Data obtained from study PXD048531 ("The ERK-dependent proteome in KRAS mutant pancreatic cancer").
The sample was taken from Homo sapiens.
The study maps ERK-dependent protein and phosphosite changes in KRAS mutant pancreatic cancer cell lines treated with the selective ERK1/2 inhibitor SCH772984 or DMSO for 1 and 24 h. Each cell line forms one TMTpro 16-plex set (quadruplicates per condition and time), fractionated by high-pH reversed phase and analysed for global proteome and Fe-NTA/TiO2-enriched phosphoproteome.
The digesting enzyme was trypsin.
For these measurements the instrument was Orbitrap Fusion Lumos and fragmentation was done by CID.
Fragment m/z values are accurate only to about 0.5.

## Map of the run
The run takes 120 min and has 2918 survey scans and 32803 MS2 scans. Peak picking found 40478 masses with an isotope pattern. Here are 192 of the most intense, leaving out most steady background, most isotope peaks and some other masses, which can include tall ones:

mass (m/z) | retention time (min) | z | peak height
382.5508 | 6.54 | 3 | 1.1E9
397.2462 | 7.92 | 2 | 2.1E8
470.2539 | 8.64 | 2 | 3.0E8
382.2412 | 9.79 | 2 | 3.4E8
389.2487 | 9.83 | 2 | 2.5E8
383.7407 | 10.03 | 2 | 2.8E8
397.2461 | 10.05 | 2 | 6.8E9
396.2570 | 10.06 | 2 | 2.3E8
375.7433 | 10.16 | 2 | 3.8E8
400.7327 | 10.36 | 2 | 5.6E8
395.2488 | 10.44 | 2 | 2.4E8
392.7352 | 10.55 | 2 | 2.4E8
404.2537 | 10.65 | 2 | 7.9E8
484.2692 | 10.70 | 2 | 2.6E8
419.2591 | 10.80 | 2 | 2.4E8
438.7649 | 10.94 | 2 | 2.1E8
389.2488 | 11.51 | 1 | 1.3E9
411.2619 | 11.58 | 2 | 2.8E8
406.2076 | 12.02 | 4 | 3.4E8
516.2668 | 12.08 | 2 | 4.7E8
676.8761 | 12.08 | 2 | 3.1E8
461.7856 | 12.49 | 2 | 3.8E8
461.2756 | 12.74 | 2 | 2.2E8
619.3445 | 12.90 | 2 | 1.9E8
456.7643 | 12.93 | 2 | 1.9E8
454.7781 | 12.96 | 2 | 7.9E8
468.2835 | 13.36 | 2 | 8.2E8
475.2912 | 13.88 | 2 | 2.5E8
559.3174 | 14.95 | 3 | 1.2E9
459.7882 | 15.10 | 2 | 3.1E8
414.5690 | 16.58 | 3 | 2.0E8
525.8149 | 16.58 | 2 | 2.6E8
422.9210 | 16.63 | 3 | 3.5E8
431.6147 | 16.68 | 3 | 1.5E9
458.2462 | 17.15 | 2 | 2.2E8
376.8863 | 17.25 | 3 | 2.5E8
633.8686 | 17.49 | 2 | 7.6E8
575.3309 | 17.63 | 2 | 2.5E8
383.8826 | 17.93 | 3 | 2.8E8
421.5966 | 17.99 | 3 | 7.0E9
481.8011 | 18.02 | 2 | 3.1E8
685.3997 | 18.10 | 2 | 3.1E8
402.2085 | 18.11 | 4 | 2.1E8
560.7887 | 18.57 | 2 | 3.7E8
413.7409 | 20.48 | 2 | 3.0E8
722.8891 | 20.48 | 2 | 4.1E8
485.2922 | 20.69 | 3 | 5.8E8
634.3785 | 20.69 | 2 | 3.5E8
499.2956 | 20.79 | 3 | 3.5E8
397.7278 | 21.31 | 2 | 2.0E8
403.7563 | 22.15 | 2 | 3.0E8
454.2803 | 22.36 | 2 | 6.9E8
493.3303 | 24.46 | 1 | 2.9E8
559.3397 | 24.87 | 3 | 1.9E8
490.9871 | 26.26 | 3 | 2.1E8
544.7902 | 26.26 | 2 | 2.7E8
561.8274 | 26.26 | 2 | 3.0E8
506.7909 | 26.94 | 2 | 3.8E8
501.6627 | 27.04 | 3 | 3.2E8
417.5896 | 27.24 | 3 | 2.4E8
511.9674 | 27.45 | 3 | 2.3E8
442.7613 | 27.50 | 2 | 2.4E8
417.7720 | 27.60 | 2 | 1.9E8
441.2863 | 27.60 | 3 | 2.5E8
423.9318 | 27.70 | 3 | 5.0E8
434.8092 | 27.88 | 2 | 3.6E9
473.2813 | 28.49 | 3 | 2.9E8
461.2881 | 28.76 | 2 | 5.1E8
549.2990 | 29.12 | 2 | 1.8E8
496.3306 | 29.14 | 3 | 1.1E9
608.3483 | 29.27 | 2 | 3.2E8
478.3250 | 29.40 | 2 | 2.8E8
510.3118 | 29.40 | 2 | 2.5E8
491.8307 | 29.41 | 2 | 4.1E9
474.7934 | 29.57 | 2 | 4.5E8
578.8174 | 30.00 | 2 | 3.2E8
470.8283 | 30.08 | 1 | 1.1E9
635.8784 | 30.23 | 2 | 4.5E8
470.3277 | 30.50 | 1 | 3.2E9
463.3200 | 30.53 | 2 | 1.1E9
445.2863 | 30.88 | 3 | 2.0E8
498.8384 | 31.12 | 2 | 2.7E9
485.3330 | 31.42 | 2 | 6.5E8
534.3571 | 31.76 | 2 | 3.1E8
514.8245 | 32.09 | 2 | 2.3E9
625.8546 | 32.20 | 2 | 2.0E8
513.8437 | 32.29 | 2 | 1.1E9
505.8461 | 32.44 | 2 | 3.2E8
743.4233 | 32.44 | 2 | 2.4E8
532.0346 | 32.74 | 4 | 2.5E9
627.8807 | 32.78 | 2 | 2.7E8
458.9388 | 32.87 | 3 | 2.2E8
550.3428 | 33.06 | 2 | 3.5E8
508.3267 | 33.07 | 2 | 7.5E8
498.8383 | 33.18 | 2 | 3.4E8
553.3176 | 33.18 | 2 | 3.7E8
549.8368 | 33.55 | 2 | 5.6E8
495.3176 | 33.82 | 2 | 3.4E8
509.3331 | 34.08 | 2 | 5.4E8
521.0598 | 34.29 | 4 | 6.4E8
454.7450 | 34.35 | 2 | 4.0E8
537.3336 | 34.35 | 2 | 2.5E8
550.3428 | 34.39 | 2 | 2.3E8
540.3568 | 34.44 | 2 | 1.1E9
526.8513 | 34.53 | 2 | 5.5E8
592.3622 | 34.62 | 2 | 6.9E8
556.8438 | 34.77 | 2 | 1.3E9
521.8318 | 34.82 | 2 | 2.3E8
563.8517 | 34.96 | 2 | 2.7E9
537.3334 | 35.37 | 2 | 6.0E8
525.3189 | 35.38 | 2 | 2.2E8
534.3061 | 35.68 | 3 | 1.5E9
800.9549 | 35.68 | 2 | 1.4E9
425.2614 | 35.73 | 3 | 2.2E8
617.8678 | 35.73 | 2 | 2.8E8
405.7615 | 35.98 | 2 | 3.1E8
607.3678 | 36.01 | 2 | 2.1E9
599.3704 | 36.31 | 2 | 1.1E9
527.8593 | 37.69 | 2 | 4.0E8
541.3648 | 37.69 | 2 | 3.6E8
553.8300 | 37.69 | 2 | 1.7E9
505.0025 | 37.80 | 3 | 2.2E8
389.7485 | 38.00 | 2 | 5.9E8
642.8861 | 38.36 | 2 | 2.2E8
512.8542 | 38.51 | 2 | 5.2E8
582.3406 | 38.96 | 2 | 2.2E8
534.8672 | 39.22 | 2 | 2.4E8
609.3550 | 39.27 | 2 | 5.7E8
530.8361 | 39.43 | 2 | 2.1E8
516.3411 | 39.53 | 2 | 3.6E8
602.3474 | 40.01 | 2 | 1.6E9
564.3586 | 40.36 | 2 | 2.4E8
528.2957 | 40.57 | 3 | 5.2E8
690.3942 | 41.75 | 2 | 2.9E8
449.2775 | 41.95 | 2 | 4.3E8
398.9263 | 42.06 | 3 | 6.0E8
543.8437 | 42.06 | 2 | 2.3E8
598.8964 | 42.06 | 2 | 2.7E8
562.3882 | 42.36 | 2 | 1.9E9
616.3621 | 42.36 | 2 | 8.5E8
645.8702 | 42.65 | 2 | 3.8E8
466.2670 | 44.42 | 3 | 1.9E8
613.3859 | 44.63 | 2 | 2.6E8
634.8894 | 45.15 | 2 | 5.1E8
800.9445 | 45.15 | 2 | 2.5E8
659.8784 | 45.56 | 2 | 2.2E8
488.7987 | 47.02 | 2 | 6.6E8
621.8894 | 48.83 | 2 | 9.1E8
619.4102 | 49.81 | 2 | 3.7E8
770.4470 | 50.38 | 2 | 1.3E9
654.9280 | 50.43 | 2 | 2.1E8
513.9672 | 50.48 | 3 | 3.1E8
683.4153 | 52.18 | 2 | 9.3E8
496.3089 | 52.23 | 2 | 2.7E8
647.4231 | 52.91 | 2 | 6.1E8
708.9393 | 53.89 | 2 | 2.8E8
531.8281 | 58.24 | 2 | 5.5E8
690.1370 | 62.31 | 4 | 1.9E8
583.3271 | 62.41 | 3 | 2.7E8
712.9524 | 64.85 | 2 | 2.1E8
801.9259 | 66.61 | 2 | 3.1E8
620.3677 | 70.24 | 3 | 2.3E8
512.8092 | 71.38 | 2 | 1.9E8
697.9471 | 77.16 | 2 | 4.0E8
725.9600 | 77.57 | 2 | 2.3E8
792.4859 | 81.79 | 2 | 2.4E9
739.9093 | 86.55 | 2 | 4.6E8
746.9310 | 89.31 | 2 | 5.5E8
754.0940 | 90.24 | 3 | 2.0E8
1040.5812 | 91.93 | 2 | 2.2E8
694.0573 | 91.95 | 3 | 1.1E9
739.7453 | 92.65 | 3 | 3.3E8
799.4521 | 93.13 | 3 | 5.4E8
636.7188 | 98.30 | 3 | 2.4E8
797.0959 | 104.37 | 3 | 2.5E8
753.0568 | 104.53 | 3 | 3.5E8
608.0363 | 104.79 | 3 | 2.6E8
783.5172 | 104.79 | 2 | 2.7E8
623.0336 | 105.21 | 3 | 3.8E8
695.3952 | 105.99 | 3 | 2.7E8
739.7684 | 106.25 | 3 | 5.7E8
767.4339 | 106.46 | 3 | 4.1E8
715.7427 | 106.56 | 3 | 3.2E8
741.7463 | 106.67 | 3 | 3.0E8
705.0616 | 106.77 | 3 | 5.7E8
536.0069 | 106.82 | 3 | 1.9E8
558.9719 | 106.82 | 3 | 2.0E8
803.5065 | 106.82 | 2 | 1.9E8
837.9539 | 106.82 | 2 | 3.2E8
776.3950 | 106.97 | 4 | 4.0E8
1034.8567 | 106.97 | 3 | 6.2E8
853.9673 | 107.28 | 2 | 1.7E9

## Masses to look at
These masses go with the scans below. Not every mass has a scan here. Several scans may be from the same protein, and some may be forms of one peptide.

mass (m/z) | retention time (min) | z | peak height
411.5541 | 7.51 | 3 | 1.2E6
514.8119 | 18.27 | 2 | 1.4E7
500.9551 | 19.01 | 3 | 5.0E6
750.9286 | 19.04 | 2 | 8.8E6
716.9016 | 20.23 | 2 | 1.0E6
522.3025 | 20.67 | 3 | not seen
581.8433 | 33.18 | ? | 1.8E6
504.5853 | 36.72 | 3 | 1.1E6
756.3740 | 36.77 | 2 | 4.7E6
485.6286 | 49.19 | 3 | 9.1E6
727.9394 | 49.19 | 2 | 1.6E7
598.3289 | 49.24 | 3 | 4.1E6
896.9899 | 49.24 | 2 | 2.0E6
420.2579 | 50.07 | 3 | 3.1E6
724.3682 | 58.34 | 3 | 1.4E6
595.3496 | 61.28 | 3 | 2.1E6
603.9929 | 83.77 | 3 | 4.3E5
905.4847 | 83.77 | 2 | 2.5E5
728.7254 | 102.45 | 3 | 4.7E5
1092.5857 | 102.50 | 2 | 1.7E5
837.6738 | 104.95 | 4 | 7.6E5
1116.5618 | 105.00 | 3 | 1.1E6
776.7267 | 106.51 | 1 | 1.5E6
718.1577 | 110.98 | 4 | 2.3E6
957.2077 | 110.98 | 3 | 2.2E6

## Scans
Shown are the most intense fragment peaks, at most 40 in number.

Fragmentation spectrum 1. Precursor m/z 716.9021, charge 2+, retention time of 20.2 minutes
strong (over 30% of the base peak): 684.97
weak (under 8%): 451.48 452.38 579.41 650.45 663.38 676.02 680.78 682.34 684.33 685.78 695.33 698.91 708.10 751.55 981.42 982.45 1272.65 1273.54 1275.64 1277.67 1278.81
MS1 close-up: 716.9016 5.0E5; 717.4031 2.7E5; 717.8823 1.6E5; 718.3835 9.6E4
Top hit: [TMTpro]-M[Oxidation]TETAQK[TMTpro]
Reliability: 0.90
Ion assignments: 451.48 is y1 | 579.41 is y2 | 650.45 is y3 | 682.34 is b3 | 708.10 is p-H2O 2+

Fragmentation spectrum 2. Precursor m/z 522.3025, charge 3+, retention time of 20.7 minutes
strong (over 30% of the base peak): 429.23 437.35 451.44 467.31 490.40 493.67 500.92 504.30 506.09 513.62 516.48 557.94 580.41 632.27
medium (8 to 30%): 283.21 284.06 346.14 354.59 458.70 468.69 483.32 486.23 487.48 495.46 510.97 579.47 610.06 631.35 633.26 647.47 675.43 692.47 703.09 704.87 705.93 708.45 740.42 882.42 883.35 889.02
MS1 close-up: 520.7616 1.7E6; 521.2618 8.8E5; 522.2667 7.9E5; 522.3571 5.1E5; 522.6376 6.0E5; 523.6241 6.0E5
Top hit: [TMTpro]-AQQPQQEK[TMTpro]
Reliability: 0.98
Ion assignments: 429.23 is b5 2+ | 451.44 is y1 | 467.31 is y5 2+ | 486.23 is b2-H2O | 493.67 is b6 2+ | 504.30 is b2 | 516.48 is p-H2O 3+ | 557.94 is b7 2+ | 580.41 is y2 | 632.27 is b3 | 633.26 is b3 isotope | 708.45 is y3

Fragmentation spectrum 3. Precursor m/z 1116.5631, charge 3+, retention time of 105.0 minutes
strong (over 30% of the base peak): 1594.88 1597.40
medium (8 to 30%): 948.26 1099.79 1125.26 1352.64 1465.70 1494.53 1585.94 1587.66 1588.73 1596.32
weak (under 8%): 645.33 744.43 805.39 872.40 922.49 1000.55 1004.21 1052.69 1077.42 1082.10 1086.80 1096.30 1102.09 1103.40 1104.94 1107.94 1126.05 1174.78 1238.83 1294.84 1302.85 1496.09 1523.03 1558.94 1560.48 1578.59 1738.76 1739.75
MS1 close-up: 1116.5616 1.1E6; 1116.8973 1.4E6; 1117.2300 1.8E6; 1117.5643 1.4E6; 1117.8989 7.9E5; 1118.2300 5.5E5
Top hit: [TMTpro]-GGPEVQQVPAGERPLWFIC[Carbamidomethyl]SGMGTQWR
Reliability: 0.99
Ion assignments: 645.33 is b4 | 744.43 is b5 | 805.39 is b13 2+ | 872.40 is b6 | 922.49 is y8 | 948.26 is y15 2+ | 1000.55 is b7 | 1099.79 is b8 | 1125.26 is y19 2+ or b18-NH3 2+ | 1174.78 is y20 2+ | 1238.83 is y21 2+ | 1302.85 is y22 2+ | 1352.64 is y23 2+ | 1465.70 is y25 2+ | 1494.53 is b25 2+ | 1587.66 is b26 2+ | 1738.76 is y14 | 1739.75 is y14 isotope

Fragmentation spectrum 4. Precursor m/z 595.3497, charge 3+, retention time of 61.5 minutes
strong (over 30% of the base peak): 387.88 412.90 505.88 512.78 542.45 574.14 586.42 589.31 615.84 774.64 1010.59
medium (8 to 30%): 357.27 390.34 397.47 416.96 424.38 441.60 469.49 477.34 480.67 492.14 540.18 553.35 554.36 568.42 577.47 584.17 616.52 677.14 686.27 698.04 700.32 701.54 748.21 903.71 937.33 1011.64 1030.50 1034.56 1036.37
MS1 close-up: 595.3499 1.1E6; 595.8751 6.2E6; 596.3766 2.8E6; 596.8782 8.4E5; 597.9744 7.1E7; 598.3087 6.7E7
Top hit: [TMTpro]-LAPTHWPPEK[TMTpro]
Reliability: 0.85
Ion assignments: 387.88 is y4 2+ | 390.34 is a1 | 412.90 is b5 2+ | 480.67 is y5 2+ | 505.88 is b6 2+ | 554.36 is b7 2+ | 568.42 is b3-H2O | 586.42 is b3 | 589.31 is p-H2O 3+ | 774.64 is y4 | 1010.59 is b6 | 1011.64 is b6 isotope

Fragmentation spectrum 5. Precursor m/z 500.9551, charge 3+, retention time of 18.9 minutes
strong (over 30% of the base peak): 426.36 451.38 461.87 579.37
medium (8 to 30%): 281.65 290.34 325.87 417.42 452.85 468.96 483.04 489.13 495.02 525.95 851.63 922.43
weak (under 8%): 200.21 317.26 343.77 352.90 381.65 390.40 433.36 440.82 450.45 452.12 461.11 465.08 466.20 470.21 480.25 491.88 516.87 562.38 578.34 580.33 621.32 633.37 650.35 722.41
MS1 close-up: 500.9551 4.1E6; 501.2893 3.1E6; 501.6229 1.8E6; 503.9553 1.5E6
Top hit: [TMTpro]-QSTTEAQK[TMTpro]
Reliability: 0.99
Ion assignments: 290.34 is y2 2+ | 325.87 is y3 2+ | 390.40 is y4 2+ | 417.42 is b5-H2O 2+ | 426.36 is b5 2+ | 440.82 is y5 2+ | 451.38 is y1 | 452.85 is b6-H2O 2+ | 461.87 is b6 2+ | 495.02 is p-H2O 3+ | 516.87 is b7-H2O 2+ | 525.95 is b7 2+ or y7-H2O 2+ | 562.38 is y2-NH3 | 579.37 is y2 | 580.33 is y2 isotope | 621.32 is b3 | 633.37 is y3-NH3 | 650.35 is y3 | 722.41 is b4 | 851.63 is b5 | 922.43 is b6

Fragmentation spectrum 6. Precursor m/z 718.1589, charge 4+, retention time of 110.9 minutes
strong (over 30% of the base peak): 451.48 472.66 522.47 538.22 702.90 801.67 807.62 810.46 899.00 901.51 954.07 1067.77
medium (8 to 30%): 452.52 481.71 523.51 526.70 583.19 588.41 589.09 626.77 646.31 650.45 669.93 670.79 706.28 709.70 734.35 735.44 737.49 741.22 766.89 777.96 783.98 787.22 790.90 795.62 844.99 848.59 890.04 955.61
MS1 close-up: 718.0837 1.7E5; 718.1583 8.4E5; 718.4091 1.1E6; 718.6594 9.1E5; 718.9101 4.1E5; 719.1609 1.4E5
Top hit: [TMTpro]-QQLSSLITDLQSSISNLSQAK[TMTpro]
Reliability: 0.99
Ion assignments: 451.48 is y1 | 452.52 is y1 isotope | 522.47 is y2 | 523.51 is y2 isotope | 583.19 is y8 2+ | 650.45 is y3 | 669.93 is y10 2+ | 702.90 is b10 2+ | 734.35 is y11 2+ | 737.49 is y4 | 766.89 is b11 2+ | 790.90 is y12 2+ | 848.59 is b5

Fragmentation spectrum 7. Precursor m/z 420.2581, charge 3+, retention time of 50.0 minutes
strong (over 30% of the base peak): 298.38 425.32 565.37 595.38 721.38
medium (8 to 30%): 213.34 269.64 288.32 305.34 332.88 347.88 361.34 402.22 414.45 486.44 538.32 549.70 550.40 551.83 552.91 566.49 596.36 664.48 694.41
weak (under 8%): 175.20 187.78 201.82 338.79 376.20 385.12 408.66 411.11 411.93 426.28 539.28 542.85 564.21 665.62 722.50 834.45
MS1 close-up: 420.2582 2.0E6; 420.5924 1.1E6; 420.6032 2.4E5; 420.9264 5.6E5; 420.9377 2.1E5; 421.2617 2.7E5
Top hit: [TMTpro]-PYVGIHLR
Reliability: 0.99
Ion assignments: 175.20 is y1 | 213.34 is y3 2+ | 269.64 is y4 2+ | 288.32 is y2 | 298.38 is y5 2+ | 332.88 is b3 2+ | 338.79 is y6-H2O 2+ | 347.88 is y6 2+ | 361.34 is b4 2+ | 402.22 is b1 | 414.45 is p-H2O 3+ | 425.32 is y3 | 426.28 is y3 isotope | 486.44 is b6 2+ | 538.32 is y4 | 539.28 is y4 isotope | 542.85 is b7 2+ | 565.37 is b2 | 566.49 is b2 isotope | 595.38 is y5 | 596.36 is y5 isotope | 664.48 is b3 | 665.62 is b3 isotope | 694.41 is y6 | 721.38 is b4 | 722.50 is b4 isotope | 834.45 is b5

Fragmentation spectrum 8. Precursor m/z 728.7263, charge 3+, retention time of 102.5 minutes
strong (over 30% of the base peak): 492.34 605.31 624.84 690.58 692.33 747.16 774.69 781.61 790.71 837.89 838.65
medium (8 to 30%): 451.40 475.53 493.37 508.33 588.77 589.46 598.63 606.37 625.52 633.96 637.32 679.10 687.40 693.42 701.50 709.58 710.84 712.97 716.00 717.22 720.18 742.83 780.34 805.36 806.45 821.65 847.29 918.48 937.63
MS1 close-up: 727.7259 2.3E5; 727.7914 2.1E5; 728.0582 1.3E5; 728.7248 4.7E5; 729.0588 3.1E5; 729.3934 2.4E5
Top hit: [TMTpro]-LGSPDYGNSALLSLPGYR
Reliability: 0.90
Ion assignments: 475.53 is b2 | 492.34 is y4 | 493.37 is y4 isotope | 589.46 is b9-H2O 2+ | 598.63 is b9 2+ | 605.31 is y5 | 606.37 is y5 isotope | 624.84 is y12 2+ or b10-H2O 2+ | 633.96 is b10 2+ | 690.58 is b11 2+ | 692.33 is y6 | 693.42 is y6 isotope | 747.16 is b12 2+ | 774.69 is b5 | 781.61 is b13-H2O 2+ | 790.71 is b13 2+ | 805.36 is y7 | 806.45 is y7 isotope | 918.48 is y8 | 937.63 is b6

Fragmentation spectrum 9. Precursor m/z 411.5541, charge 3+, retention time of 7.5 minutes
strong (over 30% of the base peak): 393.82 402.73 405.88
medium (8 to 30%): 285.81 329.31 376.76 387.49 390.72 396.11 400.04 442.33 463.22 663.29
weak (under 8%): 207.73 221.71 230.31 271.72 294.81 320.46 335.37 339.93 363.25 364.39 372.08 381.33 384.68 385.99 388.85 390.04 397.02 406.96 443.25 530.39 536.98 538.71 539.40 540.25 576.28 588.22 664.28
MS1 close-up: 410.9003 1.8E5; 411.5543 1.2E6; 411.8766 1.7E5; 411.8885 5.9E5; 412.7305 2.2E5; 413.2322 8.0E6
Top hit: [TMTpro]-HQSLQC[Carbamidomethyl]R
Reliability: 0.95
Ion assignments: 285.81 is b2 2+ | 329.31 is b3 2+ | 376.76 is b4-H2O 2+ | 396.11 is y6 2+ | 405.88 is p-H2O 3+ | 442.33 is b1 | 443.25 is b1 isotope | 463.22 is y3 | 576.28 is y4 | 663.29 is y5 | 664.28 is y5 isotope

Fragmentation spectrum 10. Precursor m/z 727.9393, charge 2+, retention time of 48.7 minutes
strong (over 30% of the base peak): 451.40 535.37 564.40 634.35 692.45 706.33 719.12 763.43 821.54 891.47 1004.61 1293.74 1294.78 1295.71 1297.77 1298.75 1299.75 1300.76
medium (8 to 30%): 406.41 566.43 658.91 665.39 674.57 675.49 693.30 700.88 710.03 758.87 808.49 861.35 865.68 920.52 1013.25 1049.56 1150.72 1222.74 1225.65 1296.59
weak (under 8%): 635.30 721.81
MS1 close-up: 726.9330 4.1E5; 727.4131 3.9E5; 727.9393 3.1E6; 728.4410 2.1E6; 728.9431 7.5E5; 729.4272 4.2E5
Top hit: [TMTpro]-TEVEQLK[TMTpro]
Reliability: 0.99
Ion assignments: 406.41 is b1 | 451.40 is y1 | 535.37 is b2 | 564.40 is y2 | 634.35 is b3 | 635.30 is b3 isotope | 692.45 is y3 | 693.30 is y3 isotope | 719.12 is p-H2O 2+ | 763.43 is b4 | 821.54 is y4 | 891.47 is b5 | 920.52 is y5 | 1004.61 is b6 | 1049.56 is y6

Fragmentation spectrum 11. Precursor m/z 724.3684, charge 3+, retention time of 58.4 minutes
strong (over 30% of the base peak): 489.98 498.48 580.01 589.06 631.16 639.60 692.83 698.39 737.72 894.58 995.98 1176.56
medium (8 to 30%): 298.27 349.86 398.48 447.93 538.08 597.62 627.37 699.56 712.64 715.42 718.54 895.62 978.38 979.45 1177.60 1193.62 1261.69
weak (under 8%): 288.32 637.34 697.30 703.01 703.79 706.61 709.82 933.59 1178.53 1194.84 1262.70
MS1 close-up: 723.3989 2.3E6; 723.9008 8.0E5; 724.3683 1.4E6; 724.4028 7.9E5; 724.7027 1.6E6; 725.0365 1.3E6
Top hit: [TMTpro]-PGPAAPVTPTPGC[Carbamidomethyl]C[Carbamidomethyl]TDLR
Reliability: 0.90
Ion assignments: 288.32 is y2 | 349.86 is b5 2+ | 398.48 is b6 2+ | 447.93 is b7 2+ | 489.98 is y8 2+ | 498.48 is b8 2+ | 538.08 is b9-H2O 2+ | 589.06 is y10 2+ | 597.62 is b10 2+ | 627.37 is b4 | 639.60 is y11 2+ | 698.39 is b5 | 699.56 is b5 isotope | 718.54 is p-H2O 3+ | 737.72 is y13 2+ | 894.58 is b7 | 895.62 is b7 isotope | 933.59 is b16-H2O 2+ | 978.38 is y8 | 979.45 is y8 isotope | 1176.56 is y10 | 1177.60 is y10 isotope | 1193.62 is b10

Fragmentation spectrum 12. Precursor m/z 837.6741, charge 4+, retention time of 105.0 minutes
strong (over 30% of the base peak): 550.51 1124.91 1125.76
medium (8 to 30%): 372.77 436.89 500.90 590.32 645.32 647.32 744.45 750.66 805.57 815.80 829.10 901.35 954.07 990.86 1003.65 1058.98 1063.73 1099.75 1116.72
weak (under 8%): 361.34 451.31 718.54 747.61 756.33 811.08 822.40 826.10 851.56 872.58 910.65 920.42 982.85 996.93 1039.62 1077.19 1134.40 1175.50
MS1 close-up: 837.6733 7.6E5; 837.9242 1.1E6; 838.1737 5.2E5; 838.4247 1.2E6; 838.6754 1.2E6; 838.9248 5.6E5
Same neutral mass as scan 3, in a different charge state and at about the same time. The peaks in common include that scan's b4, b5, b6, b8 and b13 2+.
Top hit: [TMTpro]-GGPEVQQVPAGERPLWFIC[Carbamidomethyl]SGMGTQWR
Reliability: 0.90
Ion assignments: 361.34 is y2 | 372.77 is b5 2+ | 436.89 is b6 2+ | 500.90 is b7 2+ | 550.51 is b8 2+ | 590.32 is y4 | 645.32 is b4 | 647.32 is y5 | 744.45 is b5 | 750.66 is y19 3+ | 805.57 is b13 2+ | 826.10 is y21 3+ | 872.58 is b6 | 910.65 is b15 2+ | 1003.65 is b16 2+ or y16-H2O 2+ | 1077.19 is b17 2+ | 1099.75 is b8 | 1124.91 is y19 2+ or b18-H2O 2+

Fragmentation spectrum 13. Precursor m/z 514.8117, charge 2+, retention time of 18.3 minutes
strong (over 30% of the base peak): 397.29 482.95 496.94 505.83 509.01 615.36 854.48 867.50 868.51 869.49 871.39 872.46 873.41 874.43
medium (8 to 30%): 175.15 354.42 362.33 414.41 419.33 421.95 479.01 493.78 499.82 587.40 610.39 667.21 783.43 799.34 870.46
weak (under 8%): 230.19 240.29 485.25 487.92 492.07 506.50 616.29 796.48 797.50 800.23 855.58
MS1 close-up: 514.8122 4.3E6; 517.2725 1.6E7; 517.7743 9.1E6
Top hit: [TMTpro]-GGPVPAAR
Reliability: 0.85
Ion assignments: 175.15 is y1 | 362.33 is b1 | 414.41 is y4 | 419.33 is b2 | 505.83 is p-H2O 2+ | 587.40 is a4 | 610.39 is y6 | 615.36 is b4 | 616.29 is b4 isotope | 667.21 is y7 | 783.43 is b6 | 854.48 is b7 | 855.58 is b7 isotope

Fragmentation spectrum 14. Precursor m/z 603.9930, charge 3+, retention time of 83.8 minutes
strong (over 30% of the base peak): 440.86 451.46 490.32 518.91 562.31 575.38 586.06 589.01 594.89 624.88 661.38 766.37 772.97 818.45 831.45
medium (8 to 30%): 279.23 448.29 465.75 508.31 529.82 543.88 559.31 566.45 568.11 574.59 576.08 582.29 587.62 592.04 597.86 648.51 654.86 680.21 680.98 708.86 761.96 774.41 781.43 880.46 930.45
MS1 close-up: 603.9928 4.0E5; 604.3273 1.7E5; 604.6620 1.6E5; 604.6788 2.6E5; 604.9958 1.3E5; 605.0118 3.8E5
Top hit: [TMTpro]-C[Carbamidomethyl]ATSGVVGLVNC[Carbamidomethyl]LR
Reliability: 0.99
Ion assignments: 448.29 is y3 | 465.75 is y8 2+ | 490.32 is b7 2+ | 508.31 is a2 | 518.91 is b8 2+ | 543.88 is y10 2+ | 562.31 is y4 | 566.45 is b9-H2O 2+ | 575.38 is b9 2+ | 587.62 is y11 2+ | 624.88 is b10 2+ | 661.38 is y5 | 761.96 is b12 2+ | 774.41 is y6 | 781.43 is b5 | 818.45 is b13 2+ | 831.45 is y7 | 880.46 is b6 | 930.45 is y8

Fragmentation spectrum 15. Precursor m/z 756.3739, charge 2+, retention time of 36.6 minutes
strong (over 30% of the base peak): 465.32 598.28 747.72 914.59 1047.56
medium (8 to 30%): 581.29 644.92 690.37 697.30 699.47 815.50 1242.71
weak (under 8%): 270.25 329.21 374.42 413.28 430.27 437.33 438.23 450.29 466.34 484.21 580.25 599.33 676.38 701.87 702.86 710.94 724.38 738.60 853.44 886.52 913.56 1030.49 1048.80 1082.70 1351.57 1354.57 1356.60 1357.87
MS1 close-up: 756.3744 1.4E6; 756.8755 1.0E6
Top hit: [TMTpro]-C[Carbamidomethyl]PPGVVPAC[Carbamidomethyl]HN
Reliability: 0.99
Ion assignments: 270.25 is y2 | 413.28 is y3-NH3 | 430.27 is y3 | 437.33 is a1 | 465.32 is b1 | 466.34 is b1 isotope | 484.21 is y4-NH3 | 580.25 is y5-H2O | 581.29 is y5-NH3 | 598.28 is y5 | 599.33 is y5 isotope | 690.37 is b10 2+ | 697.30 is y6 | 699.47 is b4-NH3 | 747.72 is p-H2O 2+ | 815.50 is b5 | 853.44 is y8 | 886.52 is a6 | 914.59 is b6 | 1030.49 is y10-NH3 | 1047.56 is y10 | 1082.70 is b8 | 1242.71 is b9

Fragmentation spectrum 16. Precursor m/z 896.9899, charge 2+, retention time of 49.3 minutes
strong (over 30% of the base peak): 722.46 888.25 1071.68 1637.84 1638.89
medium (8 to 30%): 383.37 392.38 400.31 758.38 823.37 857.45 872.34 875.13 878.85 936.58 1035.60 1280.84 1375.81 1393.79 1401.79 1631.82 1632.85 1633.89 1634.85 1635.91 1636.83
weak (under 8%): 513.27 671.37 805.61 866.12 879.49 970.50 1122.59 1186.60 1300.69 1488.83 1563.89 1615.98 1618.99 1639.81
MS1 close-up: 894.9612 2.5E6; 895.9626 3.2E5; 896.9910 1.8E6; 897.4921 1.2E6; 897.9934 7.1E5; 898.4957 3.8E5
Top hit: [TMTpro]-STNDTIVSGTLPQR
Reliability: 0.99
Ion assignments: 392.38 is b1 | 400.31 is y3 | 513.27 is y4 | 671.37 is y6 | 722.46 is b4 | 758.38 is y7 | 805.61 is b5-H2O | 823.37 is b5 | 857.45 is y8 | 888.25 is p-H2O 2+ | 936.58 is b6 | 970.50 is y9 | 1035.60 is b7 | 1071.68 is y10 | 1122.59 is b8 | 1186.60 is y11 | 1280.84 is b10 | 1300.69 is y12 | 1375.81 is b11-H2O | 1393.79 is b11 | 1401.79 is y13 | 1618.99 is b13

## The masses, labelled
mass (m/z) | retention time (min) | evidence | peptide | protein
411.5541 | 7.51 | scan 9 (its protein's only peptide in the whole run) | [TMTpro]-HQSLQC[Carbamidomethyl]R | PLAUR (rests on one peptide)
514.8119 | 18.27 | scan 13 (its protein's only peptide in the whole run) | [TMTpro]-GGPVPAAR | EID2 (rests on one peptide)
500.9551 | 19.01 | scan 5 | [TMTpro]-QSTTEAQK[TMTpro] | NUMA1
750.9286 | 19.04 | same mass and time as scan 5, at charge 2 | [TMTpro]-QSTTEAQK[TMTpro] | NUMA1
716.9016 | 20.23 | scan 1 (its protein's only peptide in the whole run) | [TMTpro]-M[Oxidation]TETAQK[TMTpro] | FCHO2 (rests on one peptide)
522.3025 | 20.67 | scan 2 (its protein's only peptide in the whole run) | [TMTpro]-AQQPQQEK[TMTpro] | BMP2KL (or a close relative) (rests on one peptide)
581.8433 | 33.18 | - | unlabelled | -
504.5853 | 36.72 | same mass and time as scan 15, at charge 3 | [TMTpro]-C[Carbamidomethyl]PPGVVPAC[Carbamidomethyl]HN | FASN
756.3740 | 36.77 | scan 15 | [TMTpro]-C[Carbamidomethyl]PPGVVPAC[Carbamidomethyl]HN | FASN
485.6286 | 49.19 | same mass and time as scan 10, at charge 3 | [TMTpro]-TEVEQLK[TMTpro] | MORC3 (or a close relative)
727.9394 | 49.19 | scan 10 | [TMTpro]-TEVEQLK[TMTpro] | MORC3 (or a close relative)
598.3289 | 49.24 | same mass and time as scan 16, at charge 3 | [TMTpro]-STNDTIVSGTLPQR | FASN
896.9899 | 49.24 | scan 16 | [TMTpro]-STNDTIVSGTLPQR | FASN
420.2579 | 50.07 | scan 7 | [TMTpro]-PYVGIHLR | POFUT1
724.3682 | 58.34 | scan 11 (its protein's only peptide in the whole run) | [TMTpro]-PGPAAPVTPTPGC[Carbamidomethyl]C[Carbamidomethyl]TDLR | RASSF7 (rests on one peptide)
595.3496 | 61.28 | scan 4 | [TMTpro]-LAPTHWPPEK[TMTpro] | POFUT1
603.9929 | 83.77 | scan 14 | [TMTpro]-C[Carbamidomethyl]ATSGVVGLVNC[Carbamidomethyl]LR | FASN
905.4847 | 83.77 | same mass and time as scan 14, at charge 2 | [TMTpro]-C[Carbamidomethyl]ATSGVVGLVNC[Carbamidomethyl]LR | FASN
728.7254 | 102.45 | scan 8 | [TMTpro]-LGSPDYGNSALLSLPGYR | NUMA1
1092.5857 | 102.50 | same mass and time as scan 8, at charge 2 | [TMTpro]-LGSPDYGNSALLSLPGYR | NUMA1
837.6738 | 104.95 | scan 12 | [TMTpro]-GGPEVQQVPAGERPLWFIC[Carbamidomethyl]SGMGTQWR | FASN
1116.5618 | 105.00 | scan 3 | [TMTpro]-GGPEVQQVPAGERPLWFIC[Carbamidomethyl]SGMGTQWR | FASN
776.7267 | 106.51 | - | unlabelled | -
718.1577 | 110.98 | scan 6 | [TMTpro]-QQLSSLITDLQSSISNLSQAK[TMTpro] | NUMA1
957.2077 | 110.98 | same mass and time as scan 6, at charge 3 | [TMTpro]-QQLSSLITDLQSSISNLSQAK[TMTpro] | NUMA1

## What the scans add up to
- Scans 3, 12, 14, 15 and 16: 4 peptides of Fatty acid synthase (FASN, P49327). These scans cover residues 478-504, 634-644, 1448-1461 and 2074-2087 of its 2511 residues.
- Scans 4 and 7: 2 peptides of GDP-fucose protein O-fucosyltransferase 1 (POFUT1, Q9H488). These scans cover residues 112-121 and 233-240 of its 388 residues.
- Scans 5, 6 and 8: 3 peptides of Nuclear mitotic apparatus protein 1 (NUMA1, Q14980). These scans cover residues 462-482, 1860-1877 and 2025-2032 of its 2115 residues.